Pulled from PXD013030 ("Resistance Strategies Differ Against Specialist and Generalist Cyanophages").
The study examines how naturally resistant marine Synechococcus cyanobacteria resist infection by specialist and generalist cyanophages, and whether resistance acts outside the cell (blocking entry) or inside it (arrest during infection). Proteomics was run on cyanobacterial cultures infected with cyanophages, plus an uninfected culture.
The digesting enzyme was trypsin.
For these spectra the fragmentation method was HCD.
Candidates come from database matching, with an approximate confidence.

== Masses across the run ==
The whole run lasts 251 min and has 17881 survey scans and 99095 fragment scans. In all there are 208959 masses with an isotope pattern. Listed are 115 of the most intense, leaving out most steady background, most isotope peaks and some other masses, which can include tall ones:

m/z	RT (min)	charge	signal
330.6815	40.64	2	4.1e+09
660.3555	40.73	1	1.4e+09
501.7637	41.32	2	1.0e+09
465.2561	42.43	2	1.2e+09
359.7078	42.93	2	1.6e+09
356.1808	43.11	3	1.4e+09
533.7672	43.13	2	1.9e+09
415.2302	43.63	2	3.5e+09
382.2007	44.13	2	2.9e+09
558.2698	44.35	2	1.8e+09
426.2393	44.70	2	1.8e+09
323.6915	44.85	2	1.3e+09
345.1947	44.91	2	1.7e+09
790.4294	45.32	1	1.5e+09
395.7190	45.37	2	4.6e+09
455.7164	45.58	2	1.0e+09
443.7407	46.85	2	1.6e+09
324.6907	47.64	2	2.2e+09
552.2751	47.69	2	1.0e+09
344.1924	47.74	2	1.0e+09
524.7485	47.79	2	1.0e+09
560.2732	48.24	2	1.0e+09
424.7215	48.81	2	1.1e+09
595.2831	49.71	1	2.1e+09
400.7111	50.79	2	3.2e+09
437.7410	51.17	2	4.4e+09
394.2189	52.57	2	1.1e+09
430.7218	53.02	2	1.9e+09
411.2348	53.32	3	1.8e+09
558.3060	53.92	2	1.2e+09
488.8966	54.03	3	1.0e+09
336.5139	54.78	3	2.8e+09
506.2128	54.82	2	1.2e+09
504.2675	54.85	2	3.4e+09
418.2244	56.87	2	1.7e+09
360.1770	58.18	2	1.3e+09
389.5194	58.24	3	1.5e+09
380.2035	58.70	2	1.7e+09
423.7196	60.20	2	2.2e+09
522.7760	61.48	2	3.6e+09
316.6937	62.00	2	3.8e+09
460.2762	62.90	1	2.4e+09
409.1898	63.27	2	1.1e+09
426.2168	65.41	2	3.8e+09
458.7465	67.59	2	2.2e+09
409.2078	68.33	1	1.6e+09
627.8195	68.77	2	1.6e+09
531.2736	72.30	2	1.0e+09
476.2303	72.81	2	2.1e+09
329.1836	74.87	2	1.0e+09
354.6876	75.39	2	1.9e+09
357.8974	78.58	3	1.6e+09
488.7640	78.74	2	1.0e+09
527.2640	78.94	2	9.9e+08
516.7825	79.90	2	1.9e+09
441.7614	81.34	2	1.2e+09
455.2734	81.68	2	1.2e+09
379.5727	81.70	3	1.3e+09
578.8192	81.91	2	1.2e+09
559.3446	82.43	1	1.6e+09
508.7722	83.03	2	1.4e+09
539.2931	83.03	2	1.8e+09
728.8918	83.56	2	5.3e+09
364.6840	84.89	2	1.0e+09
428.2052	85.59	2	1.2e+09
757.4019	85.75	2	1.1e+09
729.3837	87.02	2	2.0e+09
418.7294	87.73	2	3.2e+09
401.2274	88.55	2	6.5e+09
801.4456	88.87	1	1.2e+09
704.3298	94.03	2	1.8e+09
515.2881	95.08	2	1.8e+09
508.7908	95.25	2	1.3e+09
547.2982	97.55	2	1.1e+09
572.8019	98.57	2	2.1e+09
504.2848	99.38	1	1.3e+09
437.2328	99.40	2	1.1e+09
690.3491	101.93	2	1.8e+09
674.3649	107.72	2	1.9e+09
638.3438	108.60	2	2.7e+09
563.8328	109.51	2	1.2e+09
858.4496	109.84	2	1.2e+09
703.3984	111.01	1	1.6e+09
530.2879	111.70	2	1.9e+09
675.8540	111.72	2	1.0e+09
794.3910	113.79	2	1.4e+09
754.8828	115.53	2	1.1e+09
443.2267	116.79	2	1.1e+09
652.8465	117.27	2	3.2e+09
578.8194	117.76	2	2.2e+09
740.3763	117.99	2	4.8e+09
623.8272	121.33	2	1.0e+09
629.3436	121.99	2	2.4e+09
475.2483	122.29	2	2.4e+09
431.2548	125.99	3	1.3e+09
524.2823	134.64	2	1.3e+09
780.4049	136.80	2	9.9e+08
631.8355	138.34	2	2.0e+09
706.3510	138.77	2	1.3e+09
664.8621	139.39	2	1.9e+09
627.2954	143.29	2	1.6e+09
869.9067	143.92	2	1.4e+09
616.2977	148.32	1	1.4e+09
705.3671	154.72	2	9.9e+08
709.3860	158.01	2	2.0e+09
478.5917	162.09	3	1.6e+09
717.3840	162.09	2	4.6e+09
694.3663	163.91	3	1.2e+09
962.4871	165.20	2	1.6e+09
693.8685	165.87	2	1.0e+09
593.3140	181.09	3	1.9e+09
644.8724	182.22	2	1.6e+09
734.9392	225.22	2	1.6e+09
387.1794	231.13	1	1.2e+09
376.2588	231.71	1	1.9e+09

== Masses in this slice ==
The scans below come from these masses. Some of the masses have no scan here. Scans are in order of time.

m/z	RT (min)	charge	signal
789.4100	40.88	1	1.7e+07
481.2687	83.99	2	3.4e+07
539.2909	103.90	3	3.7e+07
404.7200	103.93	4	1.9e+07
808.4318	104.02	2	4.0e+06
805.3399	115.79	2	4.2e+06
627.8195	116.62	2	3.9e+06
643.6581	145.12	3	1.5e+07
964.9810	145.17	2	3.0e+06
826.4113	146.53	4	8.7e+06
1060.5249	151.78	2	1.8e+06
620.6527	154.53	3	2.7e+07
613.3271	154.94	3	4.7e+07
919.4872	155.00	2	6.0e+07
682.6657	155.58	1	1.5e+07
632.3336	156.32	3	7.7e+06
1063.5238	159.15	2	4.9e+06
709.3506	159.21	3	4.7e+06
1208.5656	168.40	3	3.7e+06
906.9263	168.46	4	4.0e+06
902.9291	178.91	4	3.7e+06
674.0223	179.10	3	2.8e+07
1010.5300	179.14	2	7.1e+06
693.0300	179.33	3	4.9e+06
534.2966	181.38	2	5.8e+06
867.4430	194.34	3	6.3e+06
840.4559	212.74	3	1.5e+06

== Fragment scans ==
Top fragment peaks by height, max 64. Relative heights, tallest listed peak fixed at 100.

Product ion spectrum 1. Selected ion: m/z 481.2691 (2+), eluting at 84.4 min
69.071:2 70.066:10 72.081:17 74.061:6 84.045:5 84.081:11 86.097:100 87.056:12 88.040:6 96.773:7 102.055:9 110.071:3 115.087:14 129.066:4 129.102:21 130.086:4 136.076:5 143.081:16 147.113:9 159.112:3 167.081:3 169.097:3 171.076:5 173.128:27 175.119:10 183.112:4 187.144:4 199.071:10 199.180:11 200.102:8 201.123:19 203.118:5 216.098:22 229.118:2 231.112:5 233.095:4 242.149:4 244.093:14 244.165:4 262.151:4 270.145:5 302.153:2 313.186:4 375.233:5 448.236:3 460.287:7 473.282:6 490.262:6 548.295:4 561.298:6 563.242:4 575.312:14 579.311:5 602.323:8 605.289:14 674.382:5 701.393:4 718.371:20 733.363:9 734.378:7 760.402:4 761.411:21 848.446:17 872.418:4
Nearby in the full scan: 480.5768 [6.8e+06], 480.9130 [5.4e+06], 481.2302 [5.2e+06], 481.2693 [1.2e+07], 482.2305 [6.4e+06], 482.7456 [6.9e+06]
Candidates:
1) ISSVDSVVR (prob. 0.99)
What each peak is: 72.081 = imm(V) | 86.097 = imm(L/I) | 88.040 = imm(D) | 173.128 = a2+ | 175.119 = y1+ | 183.112 = b2-H2O+ | 201.123 = b2+ | 270.145 = b3-H2O+ | 460.287 = y4+ | 575.312 = y5+ | 674.382 = y6+ | 761.411 = y7+ | 848.446 = y8+

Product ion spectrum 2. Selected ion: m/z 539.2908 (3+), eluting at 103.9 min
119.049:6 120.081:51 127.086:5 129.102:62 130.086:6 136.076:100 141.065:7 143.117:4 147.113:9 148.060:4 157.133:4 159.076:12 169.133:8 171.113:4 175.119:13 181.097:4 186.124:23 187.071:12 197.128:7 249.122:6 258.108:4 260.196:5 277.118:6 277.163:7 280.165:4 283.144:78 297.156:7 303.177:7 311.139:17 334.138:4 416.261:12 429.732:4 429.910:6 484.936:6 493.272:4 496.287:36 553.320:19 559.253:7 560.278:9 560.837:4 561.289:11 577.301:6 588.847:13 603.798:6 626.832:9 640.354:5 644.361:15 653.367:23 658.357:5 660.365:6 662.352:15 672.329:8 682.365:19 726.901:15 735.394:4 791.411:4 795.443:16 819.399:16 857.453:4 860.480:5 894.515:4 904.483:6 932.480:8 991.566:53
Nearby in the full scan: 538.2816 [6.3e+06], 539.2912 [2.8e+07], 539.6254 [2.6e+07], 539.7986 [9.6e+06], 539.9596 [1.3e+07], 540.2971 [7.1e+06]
Candidates:
1) YFEGKPVIEHIQR (prob. 0.99)
What each peak is: 120.081 = imm(F) | 136.076 = imm(Y) | 159.076 = int. EG-CO | 169.133 = int. PV-CO | 175.119 = y1+ | 186.124 = int. GK | 187.071 = int. EG | 197.128 = int. PV | 249.122 = int. FE-CO | 277.118 = int. FE | 277.163 = y4++ | 283.144 = a2+ | 303.177 = y2+ | 311.139 = b2+ | 334.138 = int. FEG | 416.261 = y3+ | 484.936 = y12+++ | 496.287 = y8++ | 553.320 = y4+ | 588.847 = y10++ | 644.361 = y11-H2O++ | 653.367 = y11++ | 682.365 = y5+ | 726.901 = y12++ | 795.443 = y6+ | 894.515 = y7+ | 991.566 = y8+

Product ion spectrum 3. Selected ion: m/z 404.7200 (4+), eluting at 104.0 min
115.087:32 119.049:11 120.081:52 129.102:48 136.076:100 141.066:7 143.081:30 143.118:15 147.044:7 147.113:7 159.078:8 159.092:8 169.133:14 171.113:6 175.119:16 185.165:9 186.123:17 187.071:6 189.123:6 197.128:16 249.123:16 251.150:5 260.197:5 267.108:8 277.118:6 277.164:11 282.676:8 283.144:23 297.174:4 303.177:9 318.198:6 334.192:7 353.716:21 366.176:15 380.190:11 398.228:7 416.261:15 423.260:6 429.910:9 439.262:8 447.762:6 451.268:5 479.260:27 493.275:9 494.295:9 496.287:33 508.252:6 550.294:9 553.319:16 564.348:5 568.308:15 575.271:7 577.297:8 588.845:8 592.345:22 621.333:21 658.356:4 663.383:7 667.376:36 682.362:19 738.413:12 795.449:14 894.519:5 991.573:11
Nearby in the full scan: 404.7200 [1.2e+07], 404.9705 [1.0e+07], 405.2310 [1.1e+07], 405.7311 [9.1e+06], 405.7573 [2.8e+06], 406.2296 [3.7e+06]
Same neutral mass as scan 2, in a different charge state and at about the same time. Recurring here: scan 2's y4+, y4++, y5+, y6+, y7+, y8+, y8++ and y10++.
Candidates:
1) YFEGKPVIEHIQR (prob. 0.99)
What each peak is: 120.081 = imm(F) | 136.076 = imm(Y) | 175.119 = y1+ | 277.164 = y4++ | 283.144 = a2+ | 303.177 = y2+ | 380.190 = int. IEH | 398.228 = y6++ | 416.261 = y3+ | 447.762 = y7++ | 479.260 = int. VIEH | 493.275 = int. IEHI | 496.287 = y8++ | 508.252 = int. EHIQ | 553.319 = y4+ | 588.845 = y10++ | 682.362 = y5+ | 795.449 = y6+ | 894.519 = y7+ | 991.573 = y8+

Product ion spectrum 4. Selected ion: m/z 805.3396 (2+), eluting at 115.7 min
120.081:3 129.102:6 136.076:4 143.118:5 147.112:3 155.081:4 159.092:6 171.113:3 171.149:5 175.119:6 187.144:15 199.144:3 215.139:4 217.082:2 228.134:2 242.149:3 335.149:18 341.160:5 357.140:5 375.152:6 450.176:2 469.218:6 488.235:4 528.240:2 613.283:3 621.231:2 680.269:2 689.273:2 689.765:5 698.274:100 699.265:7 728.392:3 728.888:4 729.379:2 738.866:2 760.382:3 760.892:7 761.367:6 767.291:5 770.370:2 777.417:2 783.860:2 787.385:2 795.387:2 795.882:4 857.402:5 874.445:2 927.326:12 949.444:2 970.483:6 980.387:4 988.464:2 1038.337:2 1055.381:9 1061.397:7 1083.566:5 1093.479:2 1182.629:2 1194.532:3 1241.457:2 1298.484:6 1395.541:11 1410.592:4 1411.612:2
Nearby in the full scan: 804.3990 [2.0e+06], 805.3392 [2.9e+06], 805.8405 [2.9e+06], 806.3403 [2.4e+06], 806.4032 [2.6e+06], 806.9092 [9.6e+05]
Candidates:
1) TLPGWQC[Carbamidomethyl]STEDC[Carbamidomethyl]R (prob. 0.99)
What each peak is: 155.081 = int. PG | 159.092 = imm(W) | 175.119 = y1+ | 187.144 = a2+ | 215.139 = b2+ | 335.149 = y2+ | 341.160 = int. PGW | 375.152 = y6-H2O++ | 450.176 = y3+ | 469.218 = int. PGWQ | 621.231 = y9++ | 680.269 = y5+ | 689.273 = y11-H2O++ | 689.765 = y11-NH3++ | 698.274 = y11++ | 767.291 = y6+ | 927.326 = y7+ | 1055.381 = y8+ | 1241.457 = y9+ | 1298.484 = y10+ | 1395.541 = y11+

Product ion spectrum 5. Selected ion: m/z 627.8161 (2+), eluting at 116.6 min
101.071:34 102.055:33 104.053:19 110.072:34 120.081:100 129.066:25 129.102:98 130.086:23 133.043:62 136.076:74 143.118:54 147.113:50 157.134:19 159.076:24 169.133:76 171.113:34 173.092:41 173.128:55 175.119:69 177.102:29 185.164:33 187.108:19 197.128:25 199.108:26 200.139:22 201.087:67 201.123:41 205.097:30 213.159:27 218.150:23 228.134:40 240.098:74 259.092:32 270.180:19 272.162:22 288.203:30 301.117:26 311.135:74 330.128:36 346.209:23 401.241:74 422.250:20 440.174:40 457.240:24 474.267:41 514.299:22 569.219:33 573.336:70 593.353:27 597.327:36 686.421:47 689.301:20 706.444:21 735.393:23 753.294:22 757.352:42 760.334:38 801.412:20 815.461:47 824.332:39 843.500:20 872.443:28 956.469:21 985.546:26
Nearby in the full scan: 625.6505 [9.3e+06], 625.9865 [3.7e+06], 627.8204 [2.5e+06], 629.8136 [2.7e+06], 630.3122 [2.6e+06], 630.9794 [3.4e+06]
Candidates:
1) [Gln->pyro-Glu]-QQAEEIVQQAK (prob. 0.90)
What each peak is: 101.071 = imm(Q) | 102.055 = imm(E) | 129.102 = y1-H2O+ | 130.086 = y1-NH3+ | 147.113 = y1+ | 200.139 = y2-H2O+ | 201.123 = y2-NH3+ | 218.150 = y2+ | 240.098 = b2+ | 311.135 = b3+ | 330.128 = int. AEE | 346.209 = y3+ | 440.174 = b4+ | 457.240 = y4-NH3+ | 474.267 = y4+ | 569.219 = b5+ | 573.336 = y5+ | 686.421 = y6+ | 815.461 = y7+

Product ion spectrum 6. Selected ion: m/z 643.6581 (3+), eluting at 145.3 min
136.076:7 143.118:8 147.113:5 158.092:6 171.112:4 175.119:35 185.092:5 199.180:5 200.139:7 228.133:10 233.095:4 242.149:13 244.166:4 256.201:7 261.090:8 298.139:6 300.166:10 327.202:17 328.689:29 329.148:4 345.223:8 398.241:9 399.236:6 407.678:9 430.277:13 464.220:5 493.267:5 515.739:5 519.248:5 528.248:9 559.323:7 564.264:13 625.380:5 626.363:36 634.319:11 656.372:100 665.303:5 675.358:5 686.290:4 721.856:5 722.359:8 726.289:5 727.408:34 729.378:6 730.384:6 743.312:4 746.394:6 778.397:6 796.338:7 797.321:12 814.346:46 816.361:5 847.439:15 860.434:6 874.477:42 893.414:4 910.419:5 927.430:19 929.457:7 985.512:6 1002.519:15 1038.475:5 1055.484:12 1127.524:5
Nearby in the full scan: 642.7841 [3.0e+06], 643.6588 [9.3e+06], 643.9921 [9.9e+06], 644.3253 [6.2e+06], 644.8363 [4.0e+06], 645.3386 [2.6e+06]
Candidates:
1) QFHSGEGAIQFAPEAIAR (prob. 0.99)
What each peak is: 158.092 = y1-NH3+ | 175.119 = y1+ | 242.149 = int. IQ | 298.139 = int. APE | 328.689 = y6++ | 407.678 = b8++ | 430.277 = y4+ | 464.220 = b9++ | 519.248 = b10-H2O++ | 528.248 = b10++ | 559.323 = y5+ | 656.372 = y6+ | 686.290 = b6+ | 726.289 = b7-NH3+ | 727.408 = y7+ | 743.312 = b7+ | 796.338 = b8-H2O+ | 797.321 = b8-NH3+ | 814.346 = b8+ | 874.477 = y8+ | 927.430 = b9+ | 985.512 = y9-NH3+ | 1055.484 = b10+

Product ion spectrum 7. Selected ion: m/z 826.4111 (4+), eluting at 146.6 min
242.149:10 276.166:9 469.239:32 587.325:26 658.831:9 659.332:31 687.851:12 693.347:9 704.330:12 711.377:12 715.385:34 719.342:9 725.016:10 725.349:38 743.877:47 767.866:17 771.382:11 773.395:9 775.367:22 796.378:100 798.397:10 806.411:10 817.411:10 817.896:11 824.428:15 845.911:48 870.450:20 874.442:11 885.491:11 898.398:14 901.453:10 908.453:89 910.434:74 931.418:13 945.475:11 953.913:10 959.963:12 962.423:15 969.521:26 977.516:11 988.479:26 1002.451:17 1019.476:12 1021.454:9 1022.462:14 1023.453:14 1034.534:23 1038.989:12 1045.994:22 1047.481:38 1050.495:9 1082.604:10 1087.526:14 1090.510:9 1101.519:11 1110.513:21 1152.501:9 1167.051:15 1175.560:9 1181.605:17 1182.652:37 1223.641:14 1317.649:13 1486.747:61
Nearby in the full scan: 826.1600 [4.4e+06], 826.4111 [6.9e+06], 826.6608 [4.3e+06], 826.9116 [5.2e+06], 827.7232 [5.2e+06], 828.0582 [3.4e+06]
Candidates:
1) KMPQTGQVVLEDGVEVGC[Carbamidomethyl]GSTIDRPSVGETR isolated at M+1 (prob. 0.90)
What each peak is: 276.166 = y2+ | 687.851 = y13++ | 767.866 = y14++ | 771.382 = b7+ | 796.378 = y15++ | 806.411 = b15++ | 845.911 = y16++ | 870.450 = b8+ | 910.434 = y17++ | 959.963 = y18++ | 969.521 = b9+ | 988.479 = y19++ | 1045.994 = y20++ | 1082.604 = b10+ | 1110.513 = y21++ | 1167.051 = y22++

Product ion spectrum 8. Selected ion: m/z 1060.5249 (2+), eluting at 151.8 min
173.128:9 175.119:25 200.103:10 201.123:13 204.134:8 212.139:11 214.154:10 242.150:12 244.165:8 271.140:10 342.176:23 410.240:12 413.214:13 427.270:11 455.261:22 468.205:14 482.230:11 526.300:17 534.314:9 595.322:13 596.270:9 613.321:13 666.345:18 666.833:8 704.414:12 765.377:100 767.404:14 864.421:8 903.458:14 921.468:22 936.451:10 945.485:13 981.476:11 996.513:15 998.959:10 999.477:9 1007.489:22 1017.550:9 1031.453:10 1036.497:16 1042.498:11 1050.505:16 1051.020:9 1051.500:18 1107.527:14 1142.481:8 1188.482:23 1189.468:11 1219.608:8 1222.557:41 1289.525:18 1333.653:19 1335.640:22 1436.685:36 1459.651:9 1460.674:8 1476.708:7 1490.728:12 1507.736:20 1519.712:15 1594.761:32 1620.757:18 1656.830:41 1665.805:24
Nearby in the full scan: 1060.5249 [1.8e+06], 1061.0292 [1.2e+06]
Candidates:
1) GAAAALASATIDADGVP[Oxidation]SGYTPK (prob. 0.45)
2) GAAAALASATIDADGVPSGYTP[Oxidation]K (prob. 0.25)
The fragments leave the site open.
What each peak is, assuming the first: 200.103 = b3+ | 244.165 = y2+ | 271.140 = b4+ | 342.176 = b5+ | 455.261 = b6+ | 526.300 = b7+ | 595.322 = b8-H2O+ | 765.377 = y7+ | 767.404 = b10-H2O+ | 903.458 = y9-H2O+ | 921.468 = y9+ | 1036.497 = y10+ | 1107.527 = y11+ | 1222.557 = y12+ | 1335.640 = y13+ | 1436.685 = y14+ | 1507.736 = y15+ | 1594.761 = y16+ | 1665.805 = y17+

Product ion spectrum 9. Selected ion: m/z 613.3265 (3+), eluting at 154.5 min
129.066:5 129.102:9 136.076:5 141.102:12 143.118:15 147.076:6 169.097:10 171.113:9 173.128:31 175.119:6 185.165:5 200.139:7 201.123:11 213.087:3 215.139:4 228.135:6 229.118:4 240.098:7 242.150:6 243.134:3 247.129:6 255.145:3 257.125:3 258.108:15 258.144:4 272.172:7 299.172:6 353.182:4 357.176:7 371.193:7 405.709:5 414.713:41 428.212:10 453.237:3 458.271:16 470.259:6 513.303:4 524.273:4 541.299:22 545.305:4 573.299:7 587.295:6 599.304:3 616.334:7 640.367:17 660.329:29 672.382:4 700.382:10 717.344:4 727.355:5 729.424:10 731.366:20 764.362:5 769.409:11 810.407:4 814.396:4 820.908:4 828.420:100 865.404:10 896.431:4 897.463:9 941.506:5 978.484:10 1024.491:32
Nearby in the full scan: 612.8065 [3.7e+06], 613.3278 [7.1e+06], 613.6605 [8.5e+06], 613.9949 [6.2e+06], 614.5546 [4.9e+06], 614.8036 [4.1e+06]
Candidates:
1) AVQELVEQLPASDSVPR (prob. 0.99)
What each peak is: 141.102 = int. PA-CO | 143.118 = a2+ | 169.097 = int. PA | 171.113 = b2+ | 175.119 = y1+ | 200.139 = int. VQ-CO | 201.123 = int. VE-CO | 215.139 = int. EL-CO | 228.135 = int. VQ | 229.118 = int. VE | 240.098 = int. QE-H2O | 242.150 = int. QL | 243.134 = int. EL | 255.145 = y2-NH3+ | 258.108 = int. QE | 272.172 = y2+ | 299.172 = b3+ | 353.182 = int. QEL-H2O | 357.176 = int. VQE | 371.193 = int. QEL | 405.709 = y8-H2O++ | 414.713 = y8++ | 428.212 = b4+ | 458.271 = y4+ | 470.259 = int. VQEL | 513.303 = a5+ | 524.273 = b5-NH3+ | 541.299 = b5+ | 573.299 = y5+ | 640.367 = b6+ | 660.329 = y6+ | 731.366 = y7+ | 769.409 = b7+ | 810.407 = y8-H2O+ | 828.420 = y8+ | 897.463 = b8+ | 941.506 = y9+

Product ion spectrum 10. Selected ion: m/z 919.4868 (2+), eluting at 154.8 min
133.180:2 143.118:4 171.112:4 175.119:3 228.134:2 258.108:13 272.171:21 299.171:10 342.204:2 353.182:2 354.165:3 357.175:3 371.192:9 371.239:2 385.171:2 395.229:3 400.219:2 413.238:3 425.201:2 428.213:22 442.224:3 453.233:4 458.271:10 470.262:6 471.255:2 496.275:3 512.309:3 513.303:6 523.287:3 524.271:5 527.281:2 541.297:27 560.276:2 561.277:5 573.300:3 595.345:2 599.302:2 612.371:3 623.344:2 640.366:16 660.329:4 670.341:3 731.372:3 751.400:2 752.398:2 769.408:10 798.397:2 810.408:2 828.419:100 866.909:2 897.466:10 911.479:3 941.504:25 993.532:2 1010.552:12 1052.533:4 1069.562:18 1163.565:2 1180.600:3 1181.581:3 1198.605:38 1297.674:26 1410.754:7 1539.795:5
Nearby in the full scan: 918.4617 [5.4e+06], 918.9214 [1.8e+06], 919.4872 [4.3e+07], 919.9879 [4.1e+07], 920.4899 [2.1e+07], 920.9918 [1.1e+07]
Same neutral mass as scan 9, at another charge and at about the same time. Recurring here: scan 9's y1+, y2+, y4+, y5+, y6+, y7+, y8+ and y9+.
Candidates:
1) AVQELVEQLPASDSVPR (prob. 0.99)
What each peak is: 143.118 = a2+ | 171.112 = b2+ | 175.119 = y1+ | 228.134 = int. VQ | 258.108 = int. QE | 272.171 = y2+ | 299.171 = b3+ | 342.204 = int. ELV | 353.182 = int. QEL-H2O | 357.175 = int. VQE | 371.192 = int. QEL | 371.239 = y3+ | 400.219 = a4+ | 428.213 = b4+ | 458.271 = y4+ | 470.262 = int. VQEL | 471.255 = y9++ | 513.303 = a5+ | 523.287 = b5-H2O+ | 524.271 = b5-NH3+ | 541.297 = b5+ | 573.300 = y5+ | 612.371 = a6+ | 623.344 = b6-NH3+ | 640.366 = b6+ | 660.329 = y6+ | 731.372 = y7+ | 751.400 = b7-H2O+ | 769.408 = b7+ | 810.408 = y8-H2O+ | 828.419 = y8+ | 897.466 = b8+ | 941.504 = y9+ | 993.532 = b9-NH3+ | 1010.552 = b9+ | 1052.533 = y10-NH3+ | 1069.562 = y10+ | 1180.600 = y11-H2O+ | 1181.581 = y11-NH3+ | 1198.605 = y11+ | 1297.674 = y12+ | 1410.754 = y13+ | 1539.795 = y14+

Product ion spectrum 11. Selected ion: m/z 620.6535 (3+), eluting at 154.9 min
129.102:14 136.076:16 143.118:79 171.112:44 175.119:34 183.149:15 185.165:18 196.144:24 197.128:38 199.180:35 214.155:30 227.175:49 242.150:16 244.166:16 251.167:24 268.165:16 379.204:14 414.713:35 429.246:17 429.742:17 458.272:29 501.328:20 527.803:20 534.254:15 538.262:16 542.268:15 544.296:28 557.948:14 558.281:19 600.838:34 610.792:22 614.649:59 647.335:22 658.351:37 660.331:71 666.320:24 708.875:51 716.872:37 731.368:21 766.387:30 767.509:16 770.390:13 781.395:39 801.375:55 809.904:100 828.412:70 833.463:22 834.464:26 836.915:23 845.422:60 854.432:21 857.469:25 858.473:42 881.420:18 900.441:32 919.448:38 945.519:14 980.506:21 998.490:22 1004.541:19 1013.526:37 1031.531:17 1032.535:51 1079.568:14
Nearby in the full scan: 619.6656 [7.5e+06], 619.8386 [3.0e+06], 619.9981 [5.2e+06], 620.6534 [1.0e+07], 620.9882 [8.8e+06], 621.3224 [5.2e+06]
Against scan 10, this peptide measures about 21.98 Da heavier. Recurring here: that scan's b2+, y1+, y4+, y6+, y7+ and y8+. Shifted by that mass: scan 10's b8+ to 919.448, b9+ to 1032.535.
Candidates:
1) AVQELVEQLPASDSVPR and a sodium ion in place of a proton (+21.982 Da), position not fixed by the fragments (prob. 0.90)
What each peak is: 143.118 = a2+ | 171.112 = b2+ | 175.119 = y1+ | 414.713 = y8++ | 458.272 = y4+ | 610.792 = y11++ | 614.649 = p-H2O+++ | 660.331 = y6+ | 716.872 = y13++ | 731.368 = y7+ | 781.395 = y14++ | 828.412 = y8+ | 836.915 = y15-NH3++ | 845.422 = y15++ | 919.448 = b8+ | 1004.541 = a9+ | 1032.535 = b9+

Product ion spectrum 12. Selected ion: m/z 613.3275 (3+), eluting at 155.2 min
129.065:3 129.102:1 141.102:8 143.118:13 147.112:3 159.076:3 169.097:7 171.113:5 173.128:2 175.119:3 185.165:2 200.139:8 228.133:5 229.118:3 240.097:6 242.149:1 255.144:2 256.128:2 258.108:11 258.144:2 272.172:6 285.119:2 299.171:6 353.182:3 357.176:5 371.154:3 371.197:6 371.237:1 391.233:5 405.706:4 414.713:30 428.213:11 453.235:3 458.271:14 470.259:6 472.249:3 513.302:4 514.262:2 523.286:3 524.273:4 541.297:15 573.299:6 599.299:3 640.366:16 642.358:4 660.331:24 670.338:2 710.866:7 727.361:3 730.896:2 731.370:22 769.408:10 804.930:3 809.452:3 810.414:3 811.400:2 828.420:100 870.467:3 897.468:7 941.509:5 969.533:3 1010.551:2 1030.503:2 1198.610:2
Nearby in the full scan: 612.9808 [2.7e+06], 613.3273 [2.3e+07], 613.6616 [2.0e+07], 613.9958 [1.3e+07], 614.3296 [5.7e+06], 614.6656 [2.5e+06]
Same neutral mass as scan 10, in a different charge state and at about the same time. Recurring here: scan 10's y3+, y4+, y5+, y6+, y7+, y8+, y9+ and y11+.
Candidates:
1) AVQELVEQLPASDSVPR (prob. 0.99)
What each peak is: 141.102 = int. PA-CO | 143.118 = a2+ | 159.076 = int. AS | 169.097 = int. PA | 171.113 = b2+ | 175.119 = y1+ | 200.139 = int. VQ-CO | 228.133 = int. VQ | 229.118 = int. VE | 240.097 = int. QE-H2O | 242.149 = int. QL | 255.144 = y2-NH3+ | 256.128 = int. PAS | 258.108 = int. QE | 272.172 = y2+ | 299.171 = b3+ | 357.176 = int. VQE | 371.154 = int. PASD | 371.237 = y3+ | 405.706 = y8-H2O++ | 414.713 = y8++ | 428.213 = b4+ | 458.271 = y4+ | 470.259 = int. VQEL | 513.302 = a5+ | 523.286 = b5-H2O+ | 524.273 = b5-NH3+ | 541.297 = b5+ | 573.299 = y5+ | 640.366 = b6+ | 660.331 = y6+ | 731.370 = y7+ | 769.408 = b7+ | 810.414 = y8-H2O+ | 811.400 = y8-NH3+ | 828.420 = y8+ | 897.468 = b8+ | 941.509 = y9+ | 1010.551 = b9+ | 1198.610 = y11+

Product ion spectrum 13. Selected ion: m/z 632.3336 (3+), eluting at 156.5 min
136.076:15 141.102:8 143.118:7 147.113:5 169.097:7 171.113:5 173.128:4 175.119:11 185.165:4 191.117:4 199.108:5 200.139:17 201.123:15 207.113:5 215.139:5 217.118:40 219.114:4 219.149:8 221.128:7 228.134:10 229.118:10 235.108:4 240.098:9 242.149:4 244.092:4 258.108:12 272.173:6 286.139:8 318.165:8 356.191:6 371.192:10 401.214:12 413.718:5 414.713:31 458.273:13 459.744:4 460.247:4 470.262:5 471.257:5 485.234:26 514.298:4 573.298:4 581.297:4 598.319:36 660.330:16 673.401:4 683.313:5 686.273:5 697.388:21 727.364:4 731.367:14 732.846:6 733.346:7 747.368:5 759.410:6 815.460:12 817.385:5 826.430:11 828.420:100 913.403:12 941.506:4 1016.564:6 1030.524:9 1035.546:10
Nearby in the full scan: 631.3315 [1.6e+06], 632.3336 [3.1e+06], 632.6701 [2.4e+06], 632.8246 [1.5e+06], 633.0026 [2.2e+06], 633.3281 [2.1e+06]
Against scan 12, the neutral mass is about 57.02 Da heavier. Recurring here: scan 12's y2+, y4+, y5+, y6+, y7+, y8+, y8++ and y9+. Moved by the same mass: scan 12's b2+ to 228.134, b3+ to 356.191, b4+ to 485.234, b5+ to 598.319, b6+ to 697.388.
Candidates:
1) [Carbamidomethyl]-AVQELVEQLPASDSVPR (prob. 0.75)
What each peak is: 141.102 = int. PA-CO | 169.097 = int. PA | 175.119 = y1+ | 200.139 = a2+ | 201.123 = int. VE-CO | 221.128 = y4-NH3++ | 228.134 = b2+ | 229.118 = int. VE | 240.098 = int. QE-H2O | 242.149 = int. QL | 258.108 = int. QE | 272.173 = y2+ | 356.191 = b3+ | 371.192 = int. QEL | 414.713 = y8++ | 458.273 = y4+ | 470.262 = int. VQEL | 471.257 = y9++ | 485.234 = b4+ | 573.298 = y5+ | 581.297 = b5-NH3+ | 598.319 = b5+ | 660.330 = y6+ | 697.388 = b6+ | 731.367 = y7+ | 826.430 = b7+ | 828.420 = y8+ | 941.506 = y9+

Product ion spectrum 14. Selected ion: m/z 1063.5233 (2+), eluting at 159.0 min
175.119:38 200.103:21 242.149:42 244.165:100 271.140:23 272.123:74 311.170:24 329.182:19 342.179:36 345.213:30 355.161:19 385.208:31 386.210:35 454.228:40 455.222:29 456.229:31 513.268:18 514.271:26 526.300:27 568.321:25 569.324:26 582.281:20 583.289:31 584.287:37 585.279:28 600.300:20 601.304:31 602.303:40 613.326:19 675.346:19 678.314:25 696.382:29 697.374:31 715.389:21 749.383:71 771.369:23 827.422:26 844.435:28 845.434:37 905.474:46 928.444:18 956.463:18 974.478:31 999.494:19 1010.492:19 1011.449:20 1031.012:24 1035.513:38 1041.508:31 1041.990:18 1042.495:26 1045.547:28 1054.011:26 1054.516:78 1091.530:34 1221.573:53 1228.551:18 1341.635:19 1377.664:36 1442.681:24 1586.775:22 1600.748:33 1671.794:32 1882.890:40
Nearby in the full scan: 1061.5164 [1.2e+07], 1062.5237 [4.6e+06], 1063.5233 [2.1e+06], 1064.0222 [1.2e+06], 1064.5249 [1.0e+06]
Candidates:
1) GAAAALASATIDADGVPSGYTPK + a sodium ion in place of a proton (+21.982 Da) (site open) (prob. 0.90)
What each peak is: 200.103 = b3+ | 244.165 = y2+ | 271.140 = b4+ | 272.123 = int. DGV | 342.179 = b5+ | 345.213 = y3+ | 526.300 = b7+ | 613.326 = b8+ | 749.383 = y7+ | 905.474 = y9+ | 999.494 = y21++ | 1035.513 = b12+ | 1054.516 = p-H2O++ | 1091.530 = y11+ | 1221.573 = b14+ | 1228.551 = y12+ | 1341.635 = y13+ | 1377.664 = b16+ | 1442.681 = y14+ | 1600.748 = y16+ | 1671.794 = y17+ | 1882.890 = b21+

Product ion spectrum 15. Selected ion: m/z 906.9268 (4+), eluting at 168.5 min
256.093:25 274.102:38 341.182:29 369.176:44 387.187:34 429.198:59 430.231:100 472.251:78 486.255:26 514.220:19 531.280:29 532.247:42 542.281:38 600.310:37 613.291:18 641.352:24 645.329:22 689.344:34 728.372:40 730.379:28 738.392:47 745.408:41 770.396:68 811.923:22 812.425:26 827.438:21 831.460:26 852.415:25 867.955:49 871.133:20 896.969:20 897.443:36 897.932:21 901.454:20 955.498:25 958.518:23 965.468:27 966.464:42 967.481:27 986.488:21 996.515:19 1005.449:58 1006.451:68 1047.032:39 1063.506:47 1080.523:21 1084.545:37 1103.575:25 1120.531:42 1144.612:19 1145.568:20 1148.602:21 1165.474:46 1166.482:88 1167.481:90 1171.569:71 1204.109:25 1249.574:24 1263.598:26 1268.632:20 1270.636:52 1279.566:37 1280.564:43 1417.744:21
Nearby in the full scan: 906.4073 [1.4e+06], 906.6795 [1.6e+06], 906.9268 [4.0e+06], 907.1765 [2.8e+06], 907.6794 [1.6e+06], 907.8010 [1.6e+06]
Candidates:
1) ADSLVN[Deamidated]GAAQAVYTKFPYTTQM[Oxidation]EGPNYSATPEGK isolated at M+1 (prob. 0.45)
2) ADSLVNGAAQ[Deamidated]AVYTKFPYTTQM[Oxidation]EGPNYSATPEGK isolated at M+1 (prob. 0.25)
3) ADSLVNGAAQAVYTKFPYTTQM[Oxidation]EGPNYSATPEGK isolated at M+2 (prob. 0.10)
4) ADSLVNGAAQAVYTKFPYTTQ[Deamidated]M[Oxidation]EGPNYSATPEGK isolated at M+1 (prob. 0.10)
A deamidated peptide is hard to tell from a heavier isotope of the unmodified one.
What each peak is, assuming the first: 256.093 = b3-H2O+ | 274.102 = b3+ | 369.176 = b4-H2O+ | 387.187 = b4+ | 430.231 = y4+ | 486.255 = b5+ | 531.280 = y5+ | 532.247 = y10++ | 689.344 = y7+ | 852.415 = y8+ | 867.955 = b17++ | 966.464 = y9+ | 1063.506 = y10+ | 1080.523 = b12-H2O+ | 1120.531 = y11+ | 1249.574 = y12+ | 1263.598 = y22++

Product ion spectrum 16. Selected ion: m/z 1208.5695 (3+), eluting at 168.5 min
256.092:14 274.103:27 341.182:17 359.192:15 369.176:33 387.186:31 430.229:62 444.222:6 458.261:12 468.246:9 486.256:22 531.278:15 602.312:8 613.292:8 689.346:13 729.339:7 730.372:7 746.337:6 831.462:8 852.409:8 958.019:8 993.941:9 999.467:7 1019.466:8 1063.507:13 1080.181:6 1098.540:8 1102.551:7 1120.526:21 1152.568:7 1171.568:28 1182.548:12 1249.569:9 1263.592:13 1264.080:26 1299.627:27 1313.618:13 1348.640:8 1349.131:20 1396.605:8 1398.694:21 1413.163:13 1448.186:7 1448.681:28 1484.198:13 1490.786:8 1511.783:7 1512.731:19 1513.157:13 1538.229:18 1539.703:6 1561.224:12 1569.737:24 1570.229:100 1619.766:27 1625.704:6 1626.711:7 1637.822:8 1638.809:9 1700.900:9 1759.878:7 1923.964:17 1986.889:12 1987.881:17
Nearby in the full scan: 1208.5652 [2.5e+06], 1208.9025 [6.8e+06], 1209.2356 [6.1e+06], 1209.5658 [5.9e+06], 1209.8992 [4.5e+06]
Candidates:
1) ADSLVN[Deamidated]GAAQAVYTKFPYTTQM[Oxidation]EGPNYSATPEGK (prob. 0.90)
What each peak is: 256.092 = b3-H2O+ | 274.103 = b3+ | 359.192 = a4+ | 369.176 = b4-H2O+ | 387.186 = b4+ | 430.229 = y4+ | 458.261 = a5+ | 468.246 = b5-H2O+ | 486.256 = b5+ | 531.278 = y5+ | 602.312 = y6+ | 689.346 = y7+ | 729.339 = b8+ | 852.409 = y8+ | 993.941 = y18++ | 999.467 = b11+ | 1063.507 = y10+ | 1098.540 = b12+ | 1120.526 = y11+ | 1249.569 = y12+ | 1263.592 = y22++ | 1348.640 = y24++ | 1349.131 = y24++ iso1 | 1396.605 = y13+ | 1448.186 = y26++ | 1561.224 = y29-NH3++ | 1569.737 = y29++ | 1625.704 = y15+ | 1626.711 = y15+ iso1 | 1637.822 = b16+ | 1986.889 = y18+ | 1987.881 = y18+ iso1

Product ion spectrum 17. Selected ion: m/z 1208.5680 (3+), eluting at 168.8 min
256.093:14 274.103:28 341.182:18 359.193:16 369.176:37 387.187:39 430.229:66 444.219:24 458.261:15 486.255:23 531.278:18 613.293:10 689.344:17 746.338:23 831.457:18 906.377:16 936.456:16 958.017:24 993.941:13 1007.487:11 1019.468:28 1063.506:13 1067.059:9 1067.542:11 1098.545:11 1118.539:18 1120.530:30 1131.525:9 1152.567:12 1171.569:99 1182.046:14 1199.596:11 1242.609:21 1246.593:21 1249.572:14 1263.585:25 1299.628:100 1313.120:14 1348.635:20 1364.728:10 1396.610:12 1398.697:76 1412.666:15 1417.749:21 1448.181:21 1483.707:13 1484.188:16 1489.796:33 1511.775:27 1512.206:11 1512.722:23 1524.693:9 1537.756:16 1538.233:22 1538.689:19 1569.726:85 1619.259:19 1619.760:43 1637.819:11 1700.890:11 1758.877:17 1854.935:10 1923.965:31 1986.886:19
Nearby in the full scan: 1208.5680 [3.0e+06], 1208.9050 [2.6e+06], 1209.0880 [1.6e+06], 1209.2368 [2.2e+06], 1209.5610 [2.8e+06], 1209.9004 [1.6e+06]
Same precursor as scan 16 and at about the same time. Shared peaks include that scan's y12+, y13+, y18+, y18++, y22++, y24++, y26++ and y29++.
Candidates:
1) ADSLVN[Deamidated]GAAQAVYTKFPYTTQM[Oxidation]EGPNYSATPEGK (prob. 0.98)
What each peak is: 256.093 = b3-H2O+ | 274.103 = b3+ | 359.193 = a4+ | 369.176 = b4-H2O+ | 387.187 = b4+ | 430.229 = y4+ | 458.261 = a5+ | 486.255 = b5+ | 531.278 = y5+ | 689.344 = y7+ | 993.941 = y18++ | 1063.506 = y10+ | 1098.545 = b12+ | 1120.530 = y11+ | 1131.525 = y20++ | 1182.046 = y21++ | 1249.572 = y12+ | 1263.585 = y22++ | 1313.120 = y23++ | 1348.635 = y24++ | 1396.610 = y13+ | 1412.666 = y25++ | 1448.181 = y26++ | 1483.707 = y27++ | 1512.206 = y28++ | 1538.689 = b29-NH3++ | 1569.726 = y29++ | 1619.259 = y30++ | 1619.760 = y30++ iso1 | 1637.819 = b16+ | 1986.886 = y18+

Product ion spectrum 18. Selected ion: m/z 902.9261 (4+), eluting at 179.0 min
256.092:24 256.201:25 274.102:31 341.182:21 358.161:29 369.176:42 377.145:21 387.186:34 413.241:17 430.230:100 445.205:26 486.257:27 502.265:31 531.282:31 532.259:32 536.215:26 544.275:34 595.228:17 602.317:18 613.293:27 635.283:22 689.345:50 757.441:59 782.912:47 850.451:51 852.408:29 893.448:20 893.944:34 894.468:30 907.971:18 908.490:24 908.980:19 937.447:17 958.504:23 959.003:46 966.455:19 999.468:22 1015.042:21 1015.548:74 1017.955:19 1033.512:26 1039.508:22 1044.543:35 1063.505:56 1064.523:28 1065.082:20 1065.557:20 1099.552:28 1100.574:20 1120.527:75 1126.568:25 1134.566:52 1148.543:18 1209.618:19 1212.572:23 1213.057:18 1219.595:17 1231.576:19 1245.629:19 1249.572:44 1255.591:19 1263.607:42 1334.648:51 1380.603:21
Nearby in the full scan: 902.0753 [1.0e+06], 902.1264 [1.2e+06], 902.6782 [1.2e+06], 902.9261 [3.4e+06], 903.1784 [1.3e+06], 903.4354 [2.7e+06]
Candidates:
1) ADSLVN[Deamidated]GAAQAVYTKFPYTTQMEGPNYSATPEGK isolated at M+1 (prob. 0.85)
What each peak is: 256.092 = b3-H2O+ | 274.102 = b3+ | 369.176 = b4-H2O+ | 387.186 = b4+ | 430.230 = y4+ | 486.257 = b5+ | 531.282 = y5+ | 532.259 = y10++ | 602.317 = y6+ | 689.345 = y7+ | 852.408 = y8+ | 966.455 = y9+ | 999.468 = b11+ | 1063.505 = y10+ | 1120.527 = y11+ | 1231.576 = y12-H2O+ | 1249.572 = y12+ | 1255.591 = y22++ | 1380.603 = y13+

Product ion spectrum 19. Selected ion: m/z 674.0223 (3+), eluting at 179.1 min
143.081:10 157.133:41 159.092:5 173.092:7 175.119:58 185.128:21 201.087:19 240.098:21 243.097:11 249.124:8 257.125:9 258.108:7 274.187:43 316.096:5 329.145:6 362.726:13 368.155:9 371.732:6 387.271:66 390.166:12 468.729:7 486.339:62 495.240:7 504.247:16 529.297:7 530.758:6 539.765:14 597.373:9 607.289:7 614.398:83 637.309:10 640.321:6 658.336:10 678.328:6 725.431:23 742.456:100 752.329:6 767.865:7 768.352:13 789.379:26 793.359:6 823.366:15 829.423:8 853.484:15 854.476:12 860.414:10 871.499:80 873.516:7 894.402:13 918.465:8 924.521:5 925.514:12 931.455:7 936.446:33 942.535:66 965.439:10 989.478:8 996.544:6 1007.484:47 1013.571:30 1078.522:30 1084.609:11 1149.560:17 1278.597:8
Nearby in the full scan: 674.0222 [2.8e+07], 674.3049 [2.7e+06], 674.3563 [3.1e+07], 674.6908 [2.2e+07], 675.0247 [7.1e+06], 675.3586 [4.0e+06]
Candidates:
1) ALTDKEMFAAAEQQVLVR (prob. 0.99)
What each peak is: 143.081 = int. AA | 157.133 = a2+ | 173.092 = int. AE-CO | 175.119 = y1+ | 185.128 = b2+ | 201.087 = int. AE | 240.098 = int. EQ-H2O | 257.125 = int. QQ | 258.108 = int. EQ | 274.187 = y2+ | 329.145 = int. AEQ | 371.732 = y6++ | 387.271 = y3+ | 468.729 = b8++ | 486.339 = y4+ | 495.240 = b9-H2O++ | 504.247 = b9++ | 529.297 = b5+ | 530.758 = b10-H2O++ | 539.765 = b10++ | 597.373 = y5-NH3+ | 614.398 = y5+ | 658.336 = b6+ | 725.431 = y6-NH3+ | 742.456 = y6+ | 767.865 = b14++ | 789.379 = b7+ | 853.484 = y7-H2O+ | 854.476 = y7-NH3+ | 871.499 = y7+ | 918.465 = y16++ | 924.521 = y8-H2O+ | 925.514 = y8-NH3+ | 936.446 = b8+ | 942.535 = y8+ | 989.478 = b9-H2O+ | 996.544 = y9-NH3+ | 1007.484 = b9+ | 1013.571 = y9+ | 1078.522 = b10+ | 1084.609 = y10+ | 1149.560 = b11+ | 1278.597 = b12+

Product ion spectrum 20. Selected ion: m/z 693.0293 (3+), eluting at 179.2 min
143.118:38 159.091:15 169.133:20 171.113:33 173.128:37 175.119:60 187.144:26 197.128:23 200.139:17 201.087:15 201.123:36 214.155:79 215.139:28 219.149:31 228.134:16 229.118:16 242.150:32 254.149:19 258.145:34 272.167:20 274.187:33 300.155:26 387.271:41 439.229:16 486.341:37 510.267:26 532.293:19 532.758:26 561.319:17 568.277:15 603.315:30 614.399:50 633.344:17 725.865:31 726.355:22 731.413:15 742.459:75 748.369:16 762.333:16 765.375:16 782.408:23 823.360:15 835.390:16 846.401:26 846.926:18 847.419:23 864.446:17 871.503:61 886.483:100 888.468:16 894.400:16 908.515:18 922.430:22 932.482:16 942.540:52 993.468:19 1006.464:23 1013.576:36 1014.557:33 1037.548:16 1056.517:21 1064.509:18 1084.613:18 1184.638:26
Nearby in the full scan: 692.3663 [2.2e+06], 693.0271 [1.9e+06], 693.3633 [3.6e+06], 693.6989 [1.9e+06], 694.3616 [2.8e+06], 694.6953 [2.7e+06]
Relative to scan 19, this peptide measures about 57.02 Da heavier. Shared peaks include scan 19's y3+, y4+, y5+, y6+, y7+, y8+, y9+ and y10+. Moved by the same mass, divided by the ion's charge: scan 19's b2+ to 242.150, b7+ to 846.401, b8+ to 993.468, b9+ to 1064.509, b9++ to 532.758.
Candidates:
1) [Carbamidomethyl]-ALTDKEMFAAAEQQVLVR (prob. 0.55)
What each peak is: 175.119 = y1+ | 214.155 = a2+ | 242.150 = b2+ | 274.187 = y2+ | 387.271 = y3+ | 486.341 = y4+ | 532.758 = b9++ | 568.277 = b10++ | 614.399 = y5+ | 742.459 = y6+ | 846.401 = b7+ | 871.503 = y7+ | 942.540 = y8+ | 993.468 = b8+ | 1013.576 = y9+ | 1064.509 = b9+ | 1084.613 = y10+

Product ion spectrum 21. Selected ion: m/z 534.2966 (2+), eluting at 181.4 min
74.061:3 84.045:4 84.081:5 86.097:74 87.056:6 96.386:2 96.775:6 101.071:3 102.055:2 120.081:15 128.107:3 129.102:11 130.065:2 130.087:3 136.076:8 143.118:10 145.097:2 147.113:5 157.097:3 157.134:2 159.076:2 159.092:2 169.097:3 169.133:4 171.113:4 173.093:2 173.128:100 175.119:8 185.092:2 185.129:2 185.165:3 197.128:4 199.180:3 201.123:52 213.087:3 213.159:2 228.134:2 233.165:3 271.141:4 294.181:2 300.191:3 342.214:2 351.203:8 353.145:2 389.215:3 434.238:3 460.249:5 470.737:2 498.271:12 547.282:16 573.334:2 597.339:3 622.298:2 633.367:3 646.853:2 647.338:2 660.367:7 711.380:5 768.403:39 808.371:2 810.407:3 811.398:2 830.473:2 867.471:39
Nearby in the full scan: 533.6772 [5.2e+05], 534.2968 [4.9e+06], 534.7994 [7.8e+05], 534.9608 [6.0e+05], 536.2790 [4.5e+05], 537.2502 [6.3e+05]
Candidates:
1) SLVGNVFGFK (prob. 0.99)
What each peak is: 84.081 = imm(K-NH3) | 86.097 = imm(L/I) | 87.056 = imm(N) | 120.081 = imm(F) | 129.102 = y1-H2O+ | 130.087 = y1-NH3+ | 147.113 = y1+ | 157.097 = int. VG | 173.128 = a2+ | 185.165 = int. LV-CO | 201.123 = b2+ | 213.159 = int. LV | 271.141 = int. VGN | 294.181 = y2+ | 300.191 = b3+ | 351.203 = y3+ | 434.238 = y8++ | 498.271 = y4+ | 597.339 = y5+ | 711.380 = y6+ | 768.403 = y7+ | 867.471 = y8+

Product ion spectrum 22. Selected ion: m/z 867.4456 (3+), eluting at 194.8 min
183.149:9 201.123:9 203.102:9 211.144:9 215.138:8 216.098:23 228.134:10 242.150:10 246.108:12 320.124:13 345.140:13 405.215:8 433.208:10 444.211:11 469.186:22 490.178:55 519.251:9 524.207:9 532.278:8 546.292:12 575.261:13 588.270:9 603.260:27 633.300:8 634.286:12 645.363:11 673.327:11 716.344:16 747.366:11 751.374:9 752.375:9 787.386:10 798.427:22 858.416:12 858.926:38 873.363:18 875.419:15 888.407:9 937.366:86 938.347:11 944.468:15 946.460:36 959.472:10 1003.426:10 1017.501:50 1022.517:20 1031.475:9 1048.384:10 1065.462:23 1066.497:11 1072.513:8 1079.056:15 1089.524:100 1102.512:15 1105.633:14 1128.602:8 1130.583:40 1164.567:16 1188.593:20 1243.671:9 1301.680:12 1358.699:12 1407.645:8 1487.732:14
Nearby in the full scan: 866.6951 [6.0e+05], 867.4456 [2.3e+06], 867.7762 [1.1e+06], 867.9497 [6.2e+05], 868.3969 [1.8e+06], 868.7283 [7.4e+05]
Candidates:
1) NTEVLGVSVDSQFSHLAW[Oxidation]IQTPR (prob. 0.25)
2) NTEVLGVSVDSQFSHLAWIQTP[Oxidation]R (prob. 0.05)
The fragments leave the site open.
What each peak is, assuming the first: 216.098 = b2+ | 345.140 = b3+ | 444.211 = b4+ | 798.427 = y6-H2O+ | 944.468 = y16++ | 1022.517 = y18++ | 1079.056 = y19++ | 1128.602 = y20++

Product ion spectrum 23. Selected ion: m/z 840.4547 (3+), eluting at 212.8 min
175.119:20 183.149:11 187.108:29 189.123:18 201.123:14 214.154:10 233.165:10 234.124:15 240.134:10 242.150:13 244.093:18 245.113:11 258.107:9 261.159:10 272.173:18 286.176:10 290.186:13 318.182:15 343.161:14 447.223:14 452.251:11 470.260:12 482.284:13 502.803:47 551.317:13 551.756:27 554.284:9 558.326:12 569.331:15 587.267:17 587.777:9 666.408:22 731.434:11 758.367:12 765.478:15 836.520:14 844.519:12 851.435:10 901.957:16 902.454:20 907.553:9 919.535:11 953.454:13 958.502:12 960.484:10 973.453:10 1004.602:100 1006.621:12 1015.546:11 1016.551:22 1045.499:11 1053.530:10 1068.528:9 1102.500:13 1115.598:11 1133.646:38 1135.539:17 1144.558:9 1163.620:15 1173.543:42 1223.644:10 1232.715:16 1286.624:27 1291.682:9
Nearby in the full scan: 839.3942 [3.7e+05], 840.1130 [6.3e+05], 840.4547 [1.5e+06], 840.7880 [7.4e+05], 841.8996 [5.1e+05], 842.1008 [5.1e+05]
Candidates: no peptide assigned

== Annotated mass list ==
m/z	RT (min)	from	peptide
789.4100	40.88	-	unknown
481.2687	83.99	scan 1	ISSVDSVVR
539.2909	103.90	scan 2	YFEGKPVIEHIQR
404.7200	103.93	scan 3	YFEGKPVIEHIQR
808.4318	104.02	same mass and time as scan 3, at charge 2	YFEGKPVIEHIQR
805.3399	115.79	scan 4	TLPGWQC[Carbamidomethyl]STEDC[Carbamidomethyl]R
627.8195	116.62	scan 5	[Gln->pyro-Glu]-QQAEEIVQQAK
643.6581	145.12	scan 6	QFHSGEGAIQFAPEAIAR
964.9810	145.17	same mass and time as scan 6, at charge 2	QFHSGEGAIQFAPEAIAR
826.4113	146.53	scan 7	KMPQTGQVVLEDGVEVGC[Carbamidomethyl]GSTIDRPSVGETR isolated at M+1
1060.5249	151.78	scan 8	GAAAALASATIDADGVP[Oxidation]SGYTPK (only a guess)
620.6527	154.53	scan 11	AVQELVEQLPASDSVPR with a sodium ion in place of a proton (+21.982 Da); the site is not settled
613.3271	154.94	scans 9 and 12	AVQELVEQLPASDSVPR
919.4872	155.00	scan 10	AVQELVEQLPASDSVPR
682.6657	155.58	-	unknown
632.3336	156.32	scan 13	[Carbamidomethyl]-AVQELVEQLPASDSVPR (uncertain)
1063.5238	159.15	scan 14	GAAAALASATIDADGVPSGYTPK plus a sodium ion in place of a proton (+21.982 Da), site not determined
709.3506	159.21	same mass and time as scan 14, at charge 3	GAAAALASATIDADGVPSGYTPK, carrying a sodium ion in place of a proton (+21.982 Da) at an undetermined site
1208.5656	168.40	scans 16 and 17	ADSLVN[Deamidated]GAAQAVYTKFPYTTQM[Oxidation]EGPNYSATPEGK
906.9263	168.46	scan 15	ADSLVN[Deamidated]GAAQAVYTKFPYTTQM[Oxidation]EGPNYSATPEGK isolated at M+1 (uncertain)
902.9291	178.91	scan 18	ADSLVN[Deamidated]GAAQAVYTKFPYTTQMEGPNYSATPEGK isolated at M+1
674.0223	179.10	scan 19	ALTDKEMFAAAEQQVLVR
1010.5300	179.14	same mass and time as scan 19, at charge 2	ALTDKEMFAAAEQQVLVR
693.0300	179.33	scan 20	[Carbamidomethyl]-ALTDKEMFAAAEQQVLVR (uncertain)
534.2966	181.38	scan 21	SLVGNVFGFK
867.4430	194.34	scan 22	NTEVLGVSVDSQFSHLAW[Oxidation]IQTPR (only a guess)
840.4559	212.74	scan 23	unknown